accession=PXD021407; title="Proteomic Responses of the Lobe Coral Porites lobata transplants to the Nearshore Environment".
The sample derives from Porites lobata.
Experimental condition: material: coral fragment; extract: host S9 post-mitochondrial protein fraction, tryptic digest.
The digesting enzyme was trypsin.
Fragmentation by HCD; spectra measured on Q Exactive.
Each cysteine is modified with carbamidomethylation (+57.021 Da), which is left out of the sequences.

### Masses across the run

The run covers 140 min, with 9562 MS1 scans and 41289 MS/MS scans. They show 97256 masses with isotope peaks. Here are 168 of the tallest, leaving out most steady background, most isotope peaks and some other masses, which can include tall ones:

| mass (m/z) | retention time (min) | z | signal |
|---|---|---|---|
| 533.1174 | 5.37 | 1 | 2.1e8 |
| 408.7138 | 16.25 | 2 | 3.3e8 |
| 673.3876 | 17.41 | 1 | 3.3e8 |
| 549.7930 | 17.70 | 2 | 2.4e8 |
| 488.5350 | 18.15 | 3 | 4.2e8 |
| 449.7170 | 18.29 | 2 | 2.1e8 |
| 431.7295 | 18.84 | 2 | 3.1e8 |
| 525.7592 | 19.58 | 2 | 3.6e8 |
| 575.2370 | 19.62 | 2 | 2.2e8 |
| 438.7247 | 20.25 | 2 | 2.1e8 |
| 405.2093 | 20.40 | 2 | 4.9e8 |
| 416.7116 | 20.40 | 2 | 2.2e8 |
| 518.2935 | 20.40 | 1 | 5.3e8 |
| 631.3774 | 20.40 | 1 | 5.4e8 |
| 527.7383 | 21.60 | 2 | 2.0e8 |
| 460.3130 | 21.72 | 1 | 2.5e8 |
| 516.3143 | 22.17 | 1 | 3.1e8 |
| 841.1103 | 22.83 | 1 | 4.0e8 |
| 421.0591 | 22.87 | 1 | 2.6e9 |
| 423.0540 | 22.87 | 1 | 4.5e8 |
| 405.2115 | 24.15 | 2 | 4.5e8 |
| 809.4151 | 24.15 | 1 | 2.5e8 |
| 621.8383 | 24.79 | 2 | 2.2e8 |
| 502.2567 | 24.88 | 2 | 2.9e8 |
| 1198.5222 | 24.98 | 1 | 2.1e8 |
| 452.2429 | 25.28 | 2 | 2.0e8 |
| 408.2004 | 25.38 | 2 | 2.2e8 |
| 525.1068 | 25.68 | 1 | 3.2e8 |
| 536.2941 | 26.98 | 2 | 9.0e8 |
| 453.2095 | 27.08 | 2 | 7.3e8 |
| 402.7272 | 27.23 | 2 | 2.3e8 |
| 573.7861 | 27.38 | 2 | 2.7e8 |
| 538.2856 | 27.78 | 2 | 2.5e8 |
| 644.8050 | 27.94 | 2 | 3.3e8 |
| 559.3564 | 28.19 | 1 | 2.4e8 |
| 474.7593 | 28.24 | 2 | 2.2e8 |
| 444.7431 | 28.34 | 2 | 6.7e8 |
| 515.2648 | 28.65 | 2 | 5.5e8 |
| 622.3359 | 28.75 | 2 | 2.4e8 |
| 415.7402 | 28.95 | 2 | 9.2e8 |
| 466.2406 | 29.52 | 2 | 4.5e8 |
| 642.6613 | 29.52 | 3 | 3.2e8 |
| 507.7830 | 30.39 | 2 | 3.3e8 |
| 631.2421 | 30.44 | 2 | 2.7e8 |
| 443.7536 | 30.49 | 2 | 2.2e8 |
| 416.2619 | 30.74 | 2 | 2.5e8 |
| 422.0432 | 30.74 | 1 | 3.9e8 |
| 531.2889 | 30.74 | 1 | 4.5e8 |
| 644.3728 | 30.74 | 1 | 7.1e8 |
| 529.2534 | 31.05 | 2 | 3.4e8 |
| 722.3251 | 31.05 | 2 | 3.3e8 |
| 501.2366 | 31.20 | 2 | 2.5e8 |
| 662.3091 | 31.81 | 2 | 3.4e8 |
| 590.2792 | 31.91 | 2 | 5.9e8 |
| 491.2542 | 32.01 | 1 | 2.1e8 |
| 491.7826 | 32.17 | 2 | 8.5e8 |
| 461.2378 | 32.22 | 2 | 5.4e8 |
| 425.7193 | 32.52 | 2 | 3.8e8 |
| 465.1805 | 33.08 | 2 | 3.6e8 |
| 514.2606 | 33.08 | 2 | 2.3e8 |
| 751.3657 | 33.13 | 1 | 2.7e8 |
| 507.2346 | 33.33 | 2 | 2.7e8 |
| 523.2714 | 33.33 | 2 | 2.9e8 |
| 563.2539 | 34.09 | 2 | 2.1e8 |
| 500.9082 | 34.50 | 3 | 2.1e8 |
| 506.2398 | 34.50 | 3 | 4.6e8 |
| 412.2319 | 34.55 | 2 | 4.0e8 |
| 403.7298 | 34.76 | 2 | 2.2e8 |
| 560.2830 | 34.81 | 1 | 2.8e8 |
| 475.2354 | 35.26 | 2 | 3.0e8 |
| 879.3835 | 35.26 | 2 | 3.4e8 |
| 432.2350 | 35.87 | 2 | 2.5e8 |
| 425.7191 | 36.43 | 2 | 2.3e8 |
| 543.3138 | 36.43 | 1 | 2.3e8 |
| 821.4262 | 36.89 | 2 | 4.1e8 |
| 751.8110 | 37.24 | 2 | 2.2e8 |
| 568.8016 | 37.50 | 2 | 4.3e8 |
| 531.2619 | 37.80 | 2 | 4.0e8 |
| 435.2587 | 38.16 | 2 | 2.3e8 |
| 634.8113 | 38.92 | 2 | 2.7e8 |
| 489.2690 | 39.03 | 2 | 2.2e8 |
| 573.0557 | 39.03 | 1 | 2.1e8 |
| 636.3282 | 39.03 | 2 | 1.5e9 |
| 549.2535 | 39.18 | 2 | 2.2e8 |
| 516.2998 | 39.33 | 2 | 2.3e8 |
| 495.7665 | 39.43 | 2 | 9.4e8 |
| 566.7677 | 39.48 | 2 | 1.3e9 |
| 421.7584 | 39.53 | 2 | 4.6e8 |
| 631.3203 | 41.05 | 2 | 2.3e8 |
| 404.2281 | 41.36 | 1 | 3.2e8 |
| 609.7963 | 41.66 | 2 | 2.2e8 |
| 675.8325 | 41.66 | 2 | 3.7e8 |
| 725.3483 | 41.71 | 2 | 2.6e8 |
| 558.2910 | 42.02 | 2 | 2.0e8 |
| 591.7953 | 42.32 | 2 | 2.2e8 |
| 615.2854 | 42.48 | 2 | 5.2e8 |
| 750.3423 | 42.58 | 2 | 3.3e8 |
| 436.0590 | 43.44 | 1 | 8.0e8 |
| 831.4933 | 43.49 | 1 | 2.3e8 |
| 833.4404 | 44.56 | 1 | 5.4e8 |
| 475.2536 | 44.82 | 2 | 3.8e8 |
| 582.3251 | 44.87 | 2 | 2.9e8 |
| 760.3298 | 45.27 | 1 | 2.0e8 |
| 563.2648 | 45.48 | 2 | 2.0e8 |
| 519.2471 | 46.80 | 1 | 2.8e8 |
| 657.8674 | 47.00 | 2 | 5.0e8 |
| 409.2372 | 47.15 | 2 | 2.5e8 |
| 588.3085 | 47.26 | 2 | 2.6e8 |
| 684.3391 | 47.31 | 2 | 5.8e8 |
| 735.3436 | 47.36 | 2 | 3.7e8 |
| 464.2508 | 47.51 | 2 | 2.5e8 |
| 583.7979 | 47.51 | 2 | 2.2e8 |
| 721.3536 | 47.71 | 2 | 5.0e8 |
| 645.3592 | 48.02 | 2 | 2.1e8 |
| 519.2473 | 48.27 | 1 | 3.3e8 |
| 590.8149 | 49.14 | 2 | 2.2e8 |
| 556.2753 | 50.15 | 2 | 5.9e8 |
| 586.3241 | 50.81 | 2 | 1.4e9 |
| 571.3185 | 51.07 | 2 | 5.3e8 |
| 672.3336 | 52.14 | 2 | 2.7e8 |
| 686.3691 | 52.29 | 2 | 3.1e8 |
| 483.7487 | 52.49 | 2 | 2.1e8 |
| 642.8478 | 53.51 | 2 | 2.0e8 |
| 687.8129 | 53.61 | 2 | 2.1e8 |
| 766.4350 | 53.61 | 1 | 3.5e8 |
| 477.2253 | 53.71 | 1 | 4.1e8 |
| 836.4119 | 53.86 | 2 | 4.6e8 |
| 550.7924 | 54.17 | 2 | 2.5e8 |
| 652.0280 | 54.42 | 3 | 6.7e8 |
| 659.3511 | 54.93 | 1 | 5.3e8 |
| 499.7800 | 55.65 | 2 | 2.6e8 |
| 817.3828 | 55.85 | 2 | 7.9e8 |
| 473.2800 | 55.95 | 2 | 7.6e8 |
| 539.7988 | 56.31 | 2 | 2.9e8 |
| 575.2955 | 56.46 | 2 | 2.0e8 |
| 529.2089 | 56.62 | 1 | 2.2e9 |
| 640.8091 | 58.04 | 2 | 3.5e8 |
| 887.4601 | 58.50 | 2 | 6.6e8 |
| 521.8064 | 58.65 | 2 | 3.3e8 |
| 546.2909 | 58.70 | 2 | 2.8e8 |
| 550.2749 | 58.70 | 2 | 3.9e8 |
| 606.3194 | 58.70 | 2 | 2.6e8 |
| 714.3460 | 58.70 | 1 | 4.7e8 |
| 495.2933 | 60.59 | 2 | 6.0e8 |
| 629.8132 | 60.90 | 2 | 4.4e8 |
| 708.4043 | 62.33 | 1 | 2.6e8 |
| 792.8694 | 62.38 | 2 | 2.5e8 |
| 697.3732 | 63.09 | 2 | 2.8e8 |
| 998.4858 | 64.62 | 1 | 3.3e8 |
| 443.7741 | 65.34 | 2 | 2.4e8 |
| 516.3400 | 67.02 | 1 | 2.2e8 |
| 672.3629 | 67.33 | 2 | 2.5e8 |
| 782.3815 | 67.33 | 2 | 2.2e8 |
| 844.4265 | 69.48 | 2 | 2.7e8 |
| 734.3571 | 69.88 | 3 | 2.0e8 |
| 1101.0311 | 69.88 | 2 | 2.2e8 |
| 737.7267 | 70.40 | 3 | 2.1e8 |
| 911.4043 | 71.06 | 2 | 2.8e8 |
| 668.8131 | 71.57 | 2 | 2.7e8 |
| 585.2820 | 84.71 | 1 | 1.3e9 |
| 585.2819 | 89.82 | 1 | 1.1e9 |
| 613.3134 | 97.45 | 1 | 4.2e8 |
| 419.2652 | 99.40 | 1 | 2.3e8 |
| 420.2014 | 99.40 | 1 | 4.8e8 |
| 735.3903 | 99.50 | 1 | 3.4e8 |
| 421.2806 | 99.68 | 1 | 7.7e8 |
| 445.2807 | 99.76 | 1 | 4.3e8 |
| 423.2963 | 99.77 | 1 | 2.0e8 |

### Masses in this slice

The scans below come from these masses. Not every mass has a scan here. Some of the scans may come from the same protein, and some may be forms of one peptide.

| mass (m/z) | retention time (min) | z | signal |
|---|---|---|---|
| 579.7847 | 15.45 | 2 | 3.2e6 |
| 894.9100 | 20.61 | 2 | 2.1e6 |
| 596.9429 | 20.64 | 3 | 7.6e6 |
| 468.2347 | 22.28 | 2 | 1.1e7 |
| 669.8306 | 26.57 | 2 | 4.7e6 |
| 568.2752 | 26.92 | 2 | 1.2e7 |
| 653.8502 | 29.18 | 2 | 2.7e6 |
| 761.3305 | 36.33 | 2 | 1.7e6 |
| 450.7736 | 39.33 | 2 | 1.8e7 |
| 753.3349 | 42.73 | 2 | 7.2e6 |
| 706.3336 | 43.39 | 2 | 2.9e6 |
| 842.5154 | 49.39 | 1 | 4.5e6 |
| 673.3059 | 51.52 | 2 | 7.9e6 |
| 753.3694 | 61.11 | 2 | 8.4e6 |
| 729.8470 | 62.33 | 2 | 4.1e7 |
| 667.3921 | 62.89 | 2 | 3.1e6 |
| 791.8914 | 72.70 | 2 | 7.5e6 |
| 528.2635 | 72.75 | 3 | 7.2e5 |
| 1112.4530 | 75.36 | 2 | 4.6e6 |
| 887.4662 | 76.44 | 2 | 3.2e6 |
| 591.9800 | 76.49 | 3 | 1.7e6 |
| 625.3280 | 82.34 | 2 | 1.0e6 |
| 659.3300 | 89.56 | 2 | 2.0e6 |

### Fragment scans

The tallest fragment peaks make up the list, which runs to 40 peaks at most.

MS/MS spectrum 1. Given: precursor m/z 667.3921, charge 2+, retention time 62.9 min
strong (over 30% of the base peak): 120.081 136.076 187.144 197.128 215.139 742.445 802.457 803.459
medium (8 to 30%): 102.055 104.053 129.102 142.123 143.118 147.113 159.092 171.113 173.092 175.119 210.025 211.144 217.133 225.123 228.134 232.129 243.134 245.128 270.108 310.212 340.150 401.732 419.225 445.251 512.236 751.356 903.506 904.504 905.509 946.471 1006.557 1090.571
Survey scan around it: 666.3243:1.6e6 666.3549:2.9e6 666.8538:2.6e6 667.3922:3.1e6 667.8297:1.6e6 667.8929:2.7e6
Ranking:
1) ITLTYPIINASK - 99%
Protein: 6-phosphogluconolactonase (PLOB_00011475, A0ABN8QYP6)
Ions assigned: 147.113 -> y(1) +K | 419.225 -> y(4) +NAS | 742.445 -> y(7) +PII | 905.509 -> y(8) +Y | 1006.557 -> y(9) +T | 215.139 -> b(2) +IT | 129.102 -> y(1)-H2O | 197.128 -> b(2)-H2O | 310.212 -> b(3)-H2O | 187.144 -> a(2) | 211.144 -> PI internal | 228.134 -> IN internal | 136.076 -> imm(Y)

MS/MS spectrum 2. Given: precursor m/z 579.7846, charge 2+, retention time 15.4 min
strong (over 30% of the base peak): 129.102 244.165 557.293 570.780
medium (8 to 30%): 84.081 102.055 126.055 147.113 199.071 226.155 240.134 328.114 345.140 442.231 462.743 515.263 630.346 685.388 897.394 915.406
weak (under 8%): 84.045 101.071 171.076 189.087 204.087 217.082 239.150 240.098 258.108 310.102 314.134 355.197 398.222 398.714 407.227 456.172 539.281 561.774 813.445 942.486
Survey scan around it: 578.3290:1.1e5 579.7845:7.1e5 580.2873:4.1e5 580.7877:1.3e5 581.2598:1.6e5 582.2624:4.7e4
Ranking:
1) ESEQKPSEPK - 99%
Protein: PH domain-containing protein (PLOB_00045890, A0ABN8PMJ3)
Ions assigned: 147.113 -> y(1) +K | 244.165 -> y(2) +P | 557.293 -> y(5) +PSE | 685.388 -> y(6) +K | 813.445 -> y(7) +Q | 407.227 -> y(7) 2+ | 942.486 -> y(8) +E | 515.263 -> y(9) 2+ +S | 217.082 -> b(2) +ES | 915.406 -> b(8) | 129.102 -> y(1)-H2O | 226.155 -> y(2)-H2O | 355.197 -> y(3)-H2O | 442.231 -> y(4)-H2O | 539.281 -> y(5)-H2O | 398.222 -> y(7)-H2O 2+ | 398.714 -> y(7)-NH3 2+ | 462.743 -> y(8)-H2O 2+ | 199.071 -> b(2)-H2O | 328.114 -> b(3)-H2O | 456.172 -> b(4)-H2O | 897.394 -> b(8)-H2O | 102.055 -> a(1) | 189.087 -> a(2) | 570.780 -> prec-H2O 2+ | 240.098 -> EQ-H2O internal | 258.108 -> EQ internal | 314.134 -> PSE internal | 345.140 -> SEQ internal | 84.045 -> imm(E-H2O) | 84.081 -> imm(K-NH3) | 101.071 -> imm(Q)

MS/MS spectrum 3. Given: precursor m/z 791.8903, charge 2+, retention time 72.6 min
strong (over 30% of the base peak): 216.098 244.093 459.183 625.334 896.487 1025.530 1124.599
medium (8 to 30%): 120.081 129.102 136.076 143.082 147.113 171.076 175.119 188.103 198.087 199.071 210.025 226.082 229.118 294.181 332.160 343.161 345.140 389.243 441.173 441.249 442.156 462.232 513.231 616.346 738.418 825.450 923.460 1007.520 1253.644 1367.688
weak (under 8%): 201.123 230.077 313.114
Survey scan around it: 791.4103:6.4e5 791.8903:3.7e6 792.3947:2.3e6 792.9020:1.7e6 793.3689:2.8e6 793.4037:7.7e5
Ranking:
1) NTNEVEASLPSFFK - 99%
Protein: PH domain-containing protein (PLOB_00045890, A0ABN8PMJ3)
Ions assigned: 147.113 -> y(1) +K | 294.181 -> y(2) +F | 441.249 -> y(3) +F | 625.334 -> y(5) +PS | 738.418 -> y(6) +L | 825.450 -> y(7) +S | 896.487 -> y(8) +A | 1025.530 -> y(9) +E | 1124.599 -> y(10) +V | 1253.644 -> y(11) +E | 1367.688 -> y(12) +N | 216.098 -> b(2) +NT | 459.183 -> b(4) +NE | 129.102 -> y(1)-H2O | 1007.520 -> y(9)-H2O | 198.087 -> b(2)-H2O | 199.071 -> b(2)-NH3 | 313.114 -> b(3)-NH3 | 441.173 -> b(4)-H2O | 442.156 -> b(4)-NH3 | 188.103 -> a(2) | 201.123 -> SL internal | 226.082 -> NE-H2O internal | 229.118 -> EV internal | 244.093 -> NE internal | 332.160 -> PSF internal | 343.161 -> NEV internal | 345.140 -> TNE internal | 120.081 -> imm(F)

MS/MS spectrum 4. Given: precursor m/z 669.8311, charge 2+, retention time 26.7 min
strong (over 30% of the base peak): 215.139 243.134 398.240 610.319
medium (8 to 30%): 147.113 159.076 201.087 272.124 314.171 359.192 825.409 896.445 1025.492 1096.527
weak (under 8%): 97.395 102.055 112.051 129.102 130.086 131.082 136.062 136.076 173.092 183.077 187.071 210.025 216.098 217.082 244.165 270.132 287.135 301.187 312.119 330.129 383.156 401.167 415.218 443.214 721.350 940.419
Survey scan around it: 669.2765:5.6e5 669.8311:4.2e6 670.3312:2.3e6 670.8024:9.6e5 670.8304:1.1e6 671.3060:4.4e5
Ranking:
1) LEAEASQPDPGPK - 99%
Protein: NECAP PHear domain-containing protein (PLOB_00026835, A0ABN8NQQ7)
Ions assigned: 147.113 -> y(1) +K | 244.165 -> y(2) +P | 301.187 -> y(3) +G | 398.240 -> y(4) +P | 610.319 -> y(6) +PD | 825.409 -> y(8) +SQ | 896.445 -> y(9) +A | 1025.492 -> y(10) +E | 1096.527 -> y(11) +A | 243.134 -> b(2) +LE | 314.171 -> b(3) +A | 443.214 -> b(4) +E | 129.102 -> y(1)-H2O | 130.086 -> y(1)-NH3 | 721.350 -> y(7)-NH3 | 215.139 -> a(2) | 415.218 -> a(4) | 131.082 -> AS-CO internal | 159.076 -> AS internal | 173.092 -> EA-CO internal | 183.077 -> EA-H2O internal | 201.087 -> EA internal | 216.098 -> SQ internal | 272.124 -> AEA internal | 287.135 -> ASQ internal | 312.119 -> EAE-H2O internal | 330.129 -> EAE internal | 401.167 -> EAEA internal | 102.055 -> imm(E)

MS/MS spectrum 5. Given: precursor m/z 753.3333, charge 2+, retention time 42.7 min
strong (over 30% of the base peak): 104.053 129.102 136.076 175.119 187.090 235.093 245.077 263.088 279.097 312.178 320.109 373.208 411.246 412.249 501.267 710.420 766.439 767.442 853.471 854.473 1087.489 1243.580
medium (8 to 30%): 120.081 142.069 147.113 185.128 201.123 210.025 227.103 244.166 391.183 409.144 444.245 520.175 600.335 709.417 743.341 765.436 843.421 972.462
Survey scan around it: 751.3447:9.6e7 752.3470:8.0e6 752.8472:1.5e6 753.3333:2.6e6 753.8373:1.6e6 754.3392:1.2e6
Ranking:
1) MMGVDENEVGAPEK - 99%
Protein: PH domain-containing protein (PLOB_00045890, A0ABN8PMJ3)
Ions assigned: 147.113 -> y(1) +K | 373.208 -> y(3) +PE | 444.245 -> y(4) +A | 501.267 -> y(5) +G | 600.335 -> y(6) +V | 843.421 -> y(8) +NE | 972.462 -> y(9) +E | 1087.489 -> y(10) +D | 1243.580 -> y(12) +GV | 263.088 -> b(2) +MM | 320.109 -> b(3) +G | 129.102 -> y(1)-H2O | 245.077 -> b(2)-H2O | 235.093 -> a(2) | 227.103 -> PE internal | 104.053 -> imm(M)

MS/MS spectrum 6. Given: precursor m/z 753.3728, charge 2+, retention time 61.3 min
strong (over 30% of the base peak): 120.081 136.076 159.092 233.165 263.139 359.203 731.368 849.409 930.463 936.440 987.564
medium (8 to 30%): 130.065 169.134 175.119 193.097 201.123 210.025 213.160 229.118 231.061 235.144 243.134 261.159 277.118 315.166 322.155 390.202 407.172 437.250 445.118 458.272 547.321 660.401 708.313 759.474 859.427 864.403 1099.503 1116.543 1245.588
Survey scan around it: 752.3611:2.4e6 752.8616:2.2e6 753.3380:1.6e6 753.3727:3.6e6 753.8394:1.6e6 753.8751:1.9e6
Ranking:
1) LFEWAQGTDVPSR - 99%
Protein: Dihydropteridine reductase (PLOB_00025115, A0ABN8MTD1)
Ions assigned: 175.119 -> y(1) +R | 359.203 -> y(3) +PS | 458.272 -> y(4) +V | 731.368 -> y(7) +GTD | 859.427 -> y(8) +Q | 930.463 -> y(9) +A | 1116.543 -> y(10) +W | 1245.588 -> y(11) +E | 261.159 -> b(2) +LF | 390.202 -> b(3) +E | 233.165 -> a(2) | 277.118 -> FE internal | 120.081 -> imm(F) | 159.092 -> imm(W)

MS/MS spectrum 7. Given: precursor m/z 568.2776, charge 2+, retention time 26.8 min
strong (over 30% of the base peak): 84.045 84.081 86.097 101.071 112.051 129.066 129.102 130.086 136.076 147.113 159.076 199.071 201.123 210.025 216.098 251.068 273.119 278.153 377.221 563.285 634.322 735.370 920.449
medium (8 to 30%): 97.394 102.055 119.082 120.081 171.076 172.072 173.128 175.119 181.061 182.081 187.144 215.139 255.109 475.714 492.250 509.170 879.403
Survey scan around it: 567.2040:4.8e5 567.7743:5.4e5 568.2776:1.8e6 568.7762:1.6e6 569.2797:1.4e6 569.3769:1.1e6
Ranking:
1) TNGQTAADVMK - 90%
Protein: PH domain-containing protein (PLOB_00045890, A0ABN8PMJ3)
Ions assigned: 147.113 -> y(1) +K | 278.153 -> y(2) +M | 377.221 -> y(3) +V | 492.250 -> y(4) +D | 563.285 -> y(5) +A | 634.322 -> y(6) +A | 735.370 -> y(7) +T | 920.449 -> y(9) +GQ | 216.098 -> b(2) +TN | 273.119 -> b(3) +G | 129.102 -> y(1)-H2O | 130.086 -> y(1)-NH3 | 199.071 -> b(2)-NH3 | 255.109 -> b(3)-H2O | 172.072 -> NG internal | 84.045 -> imm(Q-NH3) | 84.081 -> imm(K-NH3) | 101.071 -> imm(Q)

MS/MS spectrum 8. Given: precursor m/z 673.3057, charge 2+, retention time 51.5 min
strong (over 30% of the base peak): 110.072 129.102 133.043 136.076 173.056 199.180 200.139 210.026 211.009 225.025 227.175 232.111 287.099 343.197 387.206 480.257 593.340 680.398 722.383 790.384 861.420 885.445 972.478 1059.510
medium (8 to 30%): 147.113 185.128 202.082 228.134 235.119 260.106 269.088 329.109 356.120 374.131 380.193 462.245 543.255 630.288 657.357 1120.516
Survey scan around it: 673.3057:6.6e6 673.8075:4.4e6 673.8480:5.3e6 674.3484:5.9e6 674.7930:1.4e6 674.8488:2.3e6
Ranking:
1) DGNSSYEIHPGGL - 99%
Protein: Dihydropteridine reductase (PLOB_00025115, A0ABN8MTD1)
Ions assigned: 343.197 -> y(4) | 480.257 -> y(5) +H | 593.340 -> y(6) +I | 722.383 -> y(7) +E | 885.445 -> y(8) +Y | 972.478 -> y(9) +S | 1059.510 -> y(10) +S | 173.056 -> b(2) +DG | 287.099 -> b(3) +N | 374.131 -> b(4) +S | 228.134 -> y(3)-H2O | 269.088 -> b(3)-H2O | 356.120 -> b(4)-H2O | 202.082 -> NS internal | 235.119 -> HP internal | 380.193 -> EIH internal | 543.255 -> YEIH internal | 110.072 -> imm(H) | 136.076 -> imm(Y)

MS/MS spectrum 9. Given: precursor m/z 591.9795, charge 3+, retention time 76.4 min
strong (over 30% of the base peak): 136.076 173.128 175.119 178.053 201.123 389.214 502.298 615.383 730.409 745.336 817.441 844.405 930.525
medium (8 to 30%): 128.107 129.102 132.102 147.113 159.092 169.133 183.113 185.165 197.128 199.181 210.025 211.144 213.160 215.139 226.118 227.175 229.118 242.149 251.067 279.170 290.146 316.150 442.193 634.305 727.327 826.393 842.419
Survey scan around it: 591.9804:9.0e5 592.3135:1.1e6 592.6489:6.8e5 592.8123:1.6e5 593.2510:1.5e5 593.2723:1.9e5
Ranking:
1) VTGTEEQVLSDILVDR - 99%
Protein: PH domain-containing protein (PLOB_00045890, A0ABN8PMJ3)
Ions assigned: 175.119 -> y(1) +R | 290.146 -> y(2) +D | 389.214 -> y(3) +V | 502.298 -> y(4) +L | 615.383 -> y(5) +I | 730.409 -> y(6) +D | 817.441 -> y(7) +S | 930.525 -> y(8) +L | 201.123 -> b(2) +VT | 745.336 -> b(7) | 844.405 -> b(8) +V | 183.113 -> b(2)-H2O | 727.327 -> b(7)-H2O | 826.393 -> b(8)-H2O | 173.128 -> a(2) | 185.165 -> VL-CO internal | 199.181 -> IL-CO internal | 213.160 -> VL internal | 227.175 -> IL internal | 229.118 -> DI internal | 316.150 -> LSD internal

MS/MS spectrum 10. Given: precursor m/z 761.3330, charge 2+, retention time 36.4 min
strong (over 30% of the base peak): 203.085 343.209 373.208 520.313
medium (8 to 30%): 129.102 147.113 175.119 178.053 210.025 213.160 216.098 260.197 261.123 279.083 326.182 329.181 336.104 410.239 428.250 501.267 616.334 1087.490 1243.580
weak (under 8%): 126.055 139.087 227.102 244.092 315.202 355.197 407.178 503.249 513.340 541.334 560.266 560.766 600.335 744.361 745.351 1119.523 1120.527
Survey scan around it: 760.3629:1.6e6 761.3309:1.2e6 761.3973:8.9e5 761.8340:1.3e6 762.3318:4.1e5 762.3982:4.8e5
Relative to scan 5, this peptide measures about 16.00 Da heavier. The peaks in common include that scan's y(1), y(3), y(5), y(6), y(10) and y(12). Moved by the same mass: that scan's b(2) to 279.083, b(3) to 336.104.
Ranking:
1) M(ox)MGVDENEVGAPEK - 55%
2) MM(ox)GVDENEVGAPEK - 45%
The peaks do not settle the modification site.
Protein: PH domain-containing protein (PLOB_00045890, A0ABN8PMJ3)
Ions assigned (top candidate): 147.113 -> y(1) +K | 373.208 -> y(3) +PE | 501.267 -> y(5) +GA | 600.335 -> y(6) +V | 1087.490 -> y(10) | 1243.580 -> y(12) +GV | 279.083 -> b(2) +M(ox)M | 336.104 -> b(3) +G | 129.102 -> y(1)-H2O | 355.197 -> y(3)-H2O

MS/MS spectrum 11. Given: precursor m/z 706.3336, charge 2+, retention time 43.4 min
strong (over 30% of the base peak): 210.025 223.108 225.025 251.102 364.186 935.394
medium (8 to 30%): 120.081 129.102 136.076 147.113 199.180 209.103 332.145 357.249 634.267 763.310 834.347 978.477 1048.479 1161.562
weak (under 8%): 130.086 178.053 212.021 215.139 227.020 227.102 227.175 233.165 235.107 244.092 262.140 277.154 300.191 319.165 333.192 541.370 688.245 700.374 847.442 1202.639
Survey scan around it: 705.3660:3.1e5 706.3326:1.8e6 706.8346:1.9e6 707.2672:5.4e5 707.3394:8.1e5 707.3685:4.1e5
Ranking:
1) SYLITAENEEDK - 99%
Protein: PH domain-containing protein (PLOB_00045890, A0ABN8PMJ3)
Ions assigned: 147.113 -> y(1) +K | 262.140 -> y(2) +D | 634.267 -> y(5) +NEE | 763.310 -> y(6) +E | 834.347 -> y(7) +A | 935.394 -> y(8) +T | 1048.479 -> y(9) +I | 1161.562 -> y(10) +L | 251.102 -> b(2) +SY | 364.186 -> b(3) +L | 129.102 -> y(1)-H2O | 130.086 -> y(1)-NH3 | 223.108 -> a(2) | 199.180 -> LI-CO internal | 215.139 -> IT internal | 227.175 -> LI internal | 244.092 -> EN internal | 277.154 -> YL internal | 136.076 -> imm(Y)

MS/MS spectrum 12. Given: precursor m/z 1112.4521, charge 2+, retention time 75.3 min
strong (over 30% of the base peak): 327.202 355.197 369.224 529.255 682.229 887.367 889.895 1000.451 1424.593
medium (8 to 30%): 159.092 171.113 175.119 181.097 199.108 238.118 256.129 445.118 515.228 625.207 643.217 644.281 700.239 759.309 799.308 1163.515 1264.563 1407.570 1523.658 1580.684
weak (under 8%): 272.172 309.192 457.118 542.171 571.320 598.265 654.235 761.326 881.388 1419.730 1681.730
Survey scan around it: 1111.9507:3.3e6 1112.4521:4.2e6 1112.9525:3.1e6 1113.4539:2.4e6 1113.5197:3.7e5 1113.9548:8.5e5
Ranking: no reliable match

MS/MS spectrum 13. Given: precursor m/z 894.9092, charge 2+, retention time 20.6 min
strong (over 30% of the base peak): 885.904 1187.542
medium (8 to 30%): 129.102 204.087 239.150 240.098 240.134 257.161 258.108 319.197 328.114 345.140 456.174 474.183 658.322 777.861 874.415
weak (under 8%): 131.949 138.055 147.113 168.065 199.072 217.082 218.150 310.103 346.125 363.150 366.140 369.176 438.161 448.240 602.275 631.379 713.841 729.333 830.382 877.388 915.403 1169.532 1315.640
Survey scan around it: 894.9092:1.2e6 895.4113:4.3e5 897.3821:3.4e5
Ranking:
1) ESEQKPSEPEAEETAK - 99%
Protein: PH domain-containing protein (PLOB_00045890, A0ABN8PMJ3)
Ions assigned: 147.113 -> y(1) +K | 218.150 -> y(2) +A | 319.197 -> y(3) +T | 448.240 -> y(4) +E | 874.415 -> y(8) | 1187.542 -> y(11) +PSE | 1315.640 -> y(12) +K | 658.322 -> y(12) 2+ | 830.382 -> y(15) 2+ +SEQ | 217.082 -> b(2) +ES | 346.125 -> b(3) +E | 474.183 -> b(4) +Q | 602.275 -> b(5) +K | 915.403 -> b(8) +PSE | 129.102 -> y(1)-H2O | 1169.532 -> y(11)-H2O | 713.841 -> y(13)-NH3 2+ | 777.861 -> y(14)-H2O 2+ | 199.072 -> b(2)-H2O | 328.114 -> b(3)-H2O | 456.174 -> b(4)-H2O | 885.904 -> prec-H2O 2+ | 240.098 -> EQ-H2O internal | 257.161 -> QK internal | 258.108 -> EQ internal | 345.140 -> SEQ internal

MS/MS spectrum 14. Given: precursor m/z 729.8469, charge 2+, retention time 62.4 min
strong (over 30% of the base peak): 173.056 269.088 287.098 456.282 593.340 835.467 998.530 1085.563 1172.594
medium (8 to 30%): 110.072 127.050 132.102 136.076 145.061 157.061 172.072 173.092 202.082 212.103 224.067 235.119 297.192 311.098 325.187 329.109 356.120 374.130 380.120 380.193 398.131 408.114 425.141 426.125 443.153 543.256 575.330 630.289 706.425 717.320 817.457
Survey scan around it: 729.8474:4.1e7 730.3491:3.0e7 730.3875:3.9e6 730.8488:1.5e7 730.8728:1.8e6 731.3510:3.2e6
Relative to scan 8, this peptide measures about 113.08 Da heavier. The peaks in common include that scan's b(2), b(3) and b(4). Shifted by that mass: scan 8's y(4) to 456.282 (y(5) here), y(5) to 593.340 (y(6) here), y(6) to 706.425 (y(7) here), y(7) to 835.467 (y(8) here), y(8) to 998.530 (y(9) here).
Ranking:
1) DGNSSYEIHPGGLL - 99%
Protein: Dihydropteridine reductase (PLOB_00025115, A0ABN8MTD1)
Ions assigned: 132.102 -> y(1) +L | 456.282 -> y(5) | 593.340 -> y(6) +H | 706.425 -> y(7) +I | 835.467 -> y(8) +E | 998.530 -> y(9) +Y | 1085.563 -> y(10) +S | 1172.594 -> y(11) +S | 173.056 -> b(2) +DG | 287.098 -> b(3) +N | 374.130 -> b(4) +S | 817.457 -> y(8)-H2O | 269.088 -> b(3)-H2O | 356.120 -> b(4)-H2O | 443.153 -> b(5)-H2O | 145.061 -> a(2) | 172.072 -> GN internal | 202.082 -> NS internal | 212.103 -> PGG internal | 235.119 -> HP internal | 325.187 -> PGGL internal | 380.193 -> EIH internal | 543.256 -> YEIH internal | 110.072 -> imm(H) | 136.076 -> imm(Y)

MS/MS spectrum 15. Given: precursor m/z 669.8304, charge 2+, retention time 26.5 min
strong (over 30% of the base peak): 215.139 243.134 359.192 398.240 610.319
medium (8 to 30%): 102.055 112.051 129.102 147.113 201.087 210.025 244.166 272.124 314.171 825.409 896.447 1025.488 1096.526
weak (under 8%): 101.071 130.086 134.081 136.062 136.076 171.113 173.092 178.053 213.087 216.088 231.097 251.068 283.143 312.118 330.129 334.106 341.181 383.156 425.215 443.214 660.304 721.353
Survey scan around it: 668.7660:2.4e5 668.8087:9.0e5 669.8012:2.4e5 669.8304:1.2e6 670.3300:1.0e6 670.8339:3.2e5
Same precursor as scan 4 and at about the same time. The peaks in common include that scan's y(1), y(2), y(4), y(6), y(8), y(9), y(10) and y(11).
Ranking:
1) LEAEASQPDPGPK - 99%
Protein: NECAP PHear domain-containing protein (PLOB_00026835, A0ABN8NQQ7)
Ions assigned: 147.113 -> y(1) +K | 244.166 -> y(2) +P | 398.240 -> y(4) +PG | 610.319 -> y(6) +PD | 825.409 -> y(8) +SQ | 896.447 -> y(9) +A | 1025.488 -> y(10) +E | 1096.526 -> y(11) +A | 243.134 -> b(2) +LE | 314.171 -> b(3) +A | 443.214 -> b(4) +E | 129.102 -> y(1)-H2O | 130.086 -> y(1)-NH3 | 721.353 -> y(7)-NH3 | 215.139 -> a(2) | 173.092 -> EA-CO internal | 201.087 -> EA internal | 213.087 -> PD internal | 272.124 -> AEA internal | 312.118 -> EAE-H2O internal | 330.129 -> EAE internal | 101.071 -> imm(Q) | 102.055 -> imm(E)

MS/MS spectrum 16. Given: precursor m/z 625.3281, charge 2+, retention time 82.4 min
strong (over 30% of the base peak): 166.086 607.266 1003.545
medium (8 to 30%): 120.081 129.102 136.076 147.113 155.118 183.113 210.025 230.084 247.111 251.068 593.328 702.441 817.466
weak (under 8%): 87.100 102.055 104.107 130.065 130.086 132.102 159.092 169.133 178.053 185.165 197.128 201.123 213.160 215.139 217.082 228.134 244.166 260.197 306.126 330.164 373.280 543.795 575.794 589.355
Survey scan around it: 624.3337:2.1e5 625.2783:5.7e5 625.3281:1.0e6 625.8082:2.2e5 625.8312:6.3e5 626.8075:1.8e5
Ranking:
1) VM(ox)WDLSELLK - 99%
Protein: PH domain-containing protein (PLOB_00045890, A0ABN8PMJ3)
Ions assigned: 147.113 -> y(1) +K | 260.197 -> y(2) +L | 373.280 -> y(3) +L | 589.355 -> y(5) +SE | 702.441 -> y(6) +L | 817.466 -> y(7) +D | 1003.545 -> y(8) +W | 575.794 -> y(9) 2+ +M(ox) | 247.111 -> b(2) +VM(ox) | 129.102 -> y(1)-H2O | 130.086 -> y(1)-NH3 | 543.795 -> y(9)-CH4SO 2+ | 183.113 -> b(2)-CH4SO | 593.328 -> prec-CH4SO 2+ | 330.164 -> LSE internal | 102.055 -> imm(E) | 159.092 -> imm(W)

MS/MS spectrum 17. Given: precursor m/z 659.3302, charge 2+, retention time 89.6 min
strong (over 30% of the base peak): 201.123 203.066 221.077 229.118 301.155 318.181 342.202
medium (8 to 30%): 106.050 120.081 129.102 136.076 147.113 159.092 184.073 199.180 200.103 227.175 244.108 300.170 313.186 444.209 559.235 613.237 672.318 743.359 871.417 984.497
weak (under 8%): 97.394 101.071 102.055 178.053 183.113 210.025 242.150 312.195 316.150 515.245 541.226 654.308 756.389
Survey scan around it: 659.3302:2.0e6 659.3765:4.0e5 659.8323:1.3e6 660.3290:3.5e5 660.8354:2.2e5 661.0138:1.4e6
Ranking:
1) DIGSDALAQLLDS - 99%
Protein: PH domain-containing protein (PLOB_00045890, A0ABN8PMJ3)
Ions assigned: 106.050 -> y(1) +S | 221.077 -> y(2) +D | 229.118 -> b(2) +DI | 559.235 -> b(6) | 672.318 -> b(7) +L | 743.359 -> b(8) +A | 871.417 -> b(9) +Q | 984.497 -> b(10) +L | 203.066 -> y(2)-H2O | 316.150 -> y(3)-H2O | 541.226 -> b(6)-H2O | 654.308 -> b(7)-H2O | 201.123 -> a(2) | 199.180 -> LL-CO internal | 200.103 -> AQ internal | 227.175 -> LL internal | 242.150 -> QL internal | 313.186 -> LAQ internal | 342.202 -> LLD internal | 101.071 -> imm(Q)

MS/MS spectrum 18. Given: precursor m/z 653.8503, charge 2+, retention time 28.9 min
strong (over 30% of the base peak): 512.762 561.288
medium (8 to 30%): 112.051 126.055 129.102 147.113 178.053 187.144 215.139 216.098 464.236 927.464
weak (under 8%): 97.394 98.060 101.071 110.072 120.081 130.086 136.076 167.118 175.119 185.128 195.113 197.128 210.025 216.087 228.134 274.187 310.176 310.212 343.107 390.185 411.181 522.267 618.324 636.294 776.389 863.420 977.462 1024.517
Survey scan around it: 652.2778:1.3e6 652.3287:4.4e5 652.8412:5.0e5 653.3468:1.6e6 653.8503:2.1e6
Ranking:
1) IAPPPGSGASPAAGR with an M+1 precursor - 80%
Protein: NECAP PHear domain-containing protein (PLOB_00026835, A0ABN8NQQ7), if the peptide is right
Ions assigned: 175.119 -> y(1) +R | 927.464 -> y(11) | 464.236 -> y(11) 2+ | 1024.517 -> y(12) +P | 512.762 -> y(12) 2+ | 561.288 -> y(13) 2+ +P | 185.128 -> b(2) +IA | 167.118 -> b(2)-H2O | 195.113 -> PP internal | 216.098 -> SGA internal

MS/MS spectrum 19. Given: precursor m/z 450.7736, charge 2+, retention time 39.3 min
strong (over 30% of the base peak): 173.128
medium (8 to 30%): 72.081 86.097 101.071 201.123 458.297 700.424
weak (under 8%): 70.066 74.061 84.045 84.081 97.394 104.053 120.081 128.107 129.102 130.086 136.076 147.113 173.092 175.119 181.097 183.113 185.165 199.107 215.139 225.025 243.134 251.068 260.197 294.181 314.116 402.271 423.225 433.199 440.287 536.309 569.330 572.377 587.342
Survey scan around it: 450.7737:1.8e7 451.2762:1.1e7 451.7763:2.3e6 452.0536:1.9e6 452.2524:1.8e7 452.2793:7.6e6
Ranking:
1) TVLEPTIK - 99%
Protein: PH domain-containing protein (PLOB_00045890, A0ABN8PMJ3)
Ions assigned: 147.113 -> y(1) +K | 260.197 -> y(2) +I | 458.297 -> y(4) +PT | 587.342 -> y(5) +E | 700.424 -> y(6) +L | 201.123 -> b(2) +TV | 129.102 -> y(1)-H2O | 130.086 -> y(1)-NH3 | 440.287 -> y(4)-H2O | 569.330 -> y(5)-H2O | 183.113 -> b(2)-H2O | 74.061 -> a(1) | 173.128 -> a(2) | 181.097 -> PT-H2O internal | 199.107 -> PT internal | 215.139 -> TI internal | 243.134 -> LE internal | 70.066 -> imm(P) | 72.081 -> imm(V) | 84.045 -> imm(E-H2O) | 84.081 -> imm(K-NH3) | 86.097 -> imm(L/I)

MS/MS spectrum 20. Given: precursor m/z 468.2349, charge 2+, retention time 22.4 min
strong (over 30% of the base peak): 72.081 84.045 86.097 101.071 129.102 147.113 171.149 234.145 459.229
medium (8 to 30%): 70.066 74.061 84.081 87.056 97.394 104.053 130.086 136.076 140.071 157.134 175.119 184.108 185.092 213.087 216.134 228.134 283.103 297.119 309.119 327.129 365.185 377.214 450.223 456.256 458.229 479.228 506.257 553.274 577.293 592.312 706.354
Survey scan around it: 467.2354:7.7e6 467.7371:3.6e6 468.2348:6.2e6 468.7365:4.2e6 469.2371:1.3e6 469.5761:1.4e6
Ranking:
1) QVQTNAM(ox)K - 70%
Protein: SAP domain-containing protein (PLOB_00028100, A0ABN8RVJ2), if the peptide is right
Ions assigned: 147.113 -> y(1) +K | 365.185 -> y(3) +AM(ox) | 479.228 -> y(4) +N | 228.134 -> b(2) +QV | 129.102 -> y(1)-H2O | 130.086 -> y(1)-NH3 | 553.274 -> b(5)-H2O | 101.071 -> a(1) | 459.229 -> prec-H2O 2+ | 72.081 -> imm(V) | 74.061 -> imm(T) | 84.045 -> imm(Q-NH3) | 84.081 -> imm(K-NH3) | 87.056 -> imm(N) | 104.053 -> imm(M)

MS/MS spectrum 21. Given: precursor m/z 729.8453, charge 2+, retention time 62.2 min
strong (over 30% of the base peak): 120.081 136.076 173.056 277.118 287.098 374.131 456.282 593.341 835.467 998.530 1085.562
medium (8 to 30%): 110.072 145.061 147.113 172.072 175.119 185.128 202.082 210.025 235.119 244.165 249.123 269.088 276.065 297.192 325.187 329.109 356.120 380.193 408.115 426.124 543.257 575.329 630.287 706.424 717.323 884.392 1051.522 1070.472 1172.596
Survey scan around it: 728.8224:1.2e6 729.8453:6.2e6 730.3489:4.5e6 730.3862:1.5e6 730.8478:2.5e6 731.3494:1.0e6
The same precursor as scan 14 and at about the same time. The peaks in common include that scan's b(4), y(5), y(6), y(7), y(8), y(9), y(10) and y(11).
Ranking:
1) DGNSSYEIHPGGLL - 99%
Protein: Dihydropteridine reductase (PLOB_00025115, A0ABN8MTD1)
Ions assigned: 456.282 -> y(5) | 593.341 -> y(6) +H | 706.424 -> y(7) +I | 835.467 -> y(8) +E | 998.530 -> y(9) +Y | 1085.562 -> y(10) +S | 1172.596 -> y(11) +S | 173.056 -> b(2) +DG | 287.098 -> b(3) +N | 374.131 -> b(4) +S | 269.088 -> b(3)-H2O | 356.120 -> b(4)-H2O | 145.061 -> a(2) | 172.072 -> GN internal | 202.082 -> NS internal | 235.119 -> HP internal | 325.187 -> PGGL internal | 380.193 -> EIH internal | 543.257 -> YEIH internal | 110.072 -> imm(H) | 136.076 -> imm(Y)

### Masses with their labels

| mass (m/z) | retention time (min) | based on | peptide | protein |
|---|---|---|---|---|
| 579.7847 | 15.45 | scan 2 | ESEQKPSEPK | PH domain-containing protein (A0ABN8PMJ3) |
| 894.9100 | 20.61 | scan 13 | ESEQKPSEPEAEETAK | PH domain-containing protein (A0ABN8PMJ3) |
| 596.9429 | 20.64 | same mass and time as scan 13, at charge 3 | ESEQKPSEPEAEETAK | PH domain-containing protein (A0ABN8PMJ3) |
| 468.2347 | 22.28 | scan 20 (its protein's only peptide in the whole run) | QVQTNAM(ox)K (uncertain) | SAP domain-containing protein (A0ABN8RVJ2), if the peptide is right (rests on one peptide) |
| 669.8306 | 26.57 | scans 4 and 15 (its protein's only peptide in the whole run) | LEAEASQPDPGPK | NECAP PHear domain-containing protein (A0ABN8NQQ7) (rests on one peptide) |
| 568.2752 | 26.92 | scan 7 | TNGQTAADVMK | PH domain-containing protein (A0ABN8PMJ3) |
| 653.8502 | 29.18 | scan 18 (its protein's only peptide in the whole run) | IAPPPGSGASPAAGR with an M+1 precursor (uncertain) | NECAP PHear domain-containing protein (A0ABN8NQQ7), if the peptide is right (rests on one peptide) |
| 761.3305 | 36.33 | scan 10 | M(ox)MGVDENEVGAPEK (site uncertain) | PH domain-containing protein (A0ABN8PMJ3) |
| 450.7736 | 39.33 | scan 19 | TVLEPTIK | PH domain-containing protein (A0ABN8PMJ3) |
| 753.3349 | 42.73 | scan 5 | MMGVDENEVGAPEK | PH domain-containing protein (A0ABN8PMJ3) |
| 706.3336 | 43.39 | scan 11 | SYLITAENEEDK | PH domain-containing protein (A0ABN8PMJ3) |
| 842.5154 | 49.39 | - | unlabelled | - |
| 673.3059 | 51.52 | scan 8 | DGNSSYEIHPGGL | Dihydropteridine reductase (A0ABN8MTD1) |
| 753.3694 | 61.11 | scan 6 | LFEWAQGTDVPSR | Dihydropteridine reductase (A0ABN8MTD1) |
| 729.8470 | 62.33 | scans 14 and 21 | DGNSSYEIHPGGLL | Dihydropteridine reductase (A0ABN8MTD1) |
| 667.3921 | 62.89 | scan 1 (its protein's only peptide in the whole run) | ITLTYPIINASK | 6-phosphogluconolactonase (A0ABN8QYP6) (rests on one peptide) |
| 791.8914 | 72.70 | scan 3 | NTNEVEASLPSFFK | PH domain-containing protein (A0ABN8PMJ3) |
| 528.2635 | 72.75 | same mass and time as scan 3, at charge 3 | NTNEVEASLPSFFK | PH domain-containing protein (A0ABN8PMJ3) |
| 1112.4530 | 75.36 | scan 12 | unlabelled | - |
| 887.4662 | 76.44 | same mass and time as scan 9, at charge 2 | VTGTEEQVLSDILVDR | PH domain-containing protein (A0ABN8PMJ3) |
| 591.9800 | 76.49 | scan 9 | VTGTEEQVLSDILVDR | PH domain-containing protein (A0ABN8PMJ3) |
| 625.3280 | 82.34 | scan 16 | VM(ox)WDLSELLK | PH domain-containing protein (A0ABN8PMJ3) |
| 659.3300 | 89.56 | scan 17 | DIGSDALAQLLDS | PH domain-containing protein (A0ABN8PMJ3) |

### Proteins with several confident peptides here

- Scans 2, 3, 5, 7, 9, 10, 11, 13, 16, 17 and 19: 10 peptides of PH domain-containing protein (PLOB_00045890, A0ABN8PMJ3). These scans cover residues 144-157, 172-183, 224-239, 294-301, 314-323, 372-385, 427-439, 459-469, 586-595 and 602-617 of its 674 residues.
- Scans 6, 8, 14 and 21: 3 peptides of Dihydropteridine reductase (PLOB_00025115, A0ABN8MTD1). These scans cover residues 205-217 and 227-240 of its 240 residues.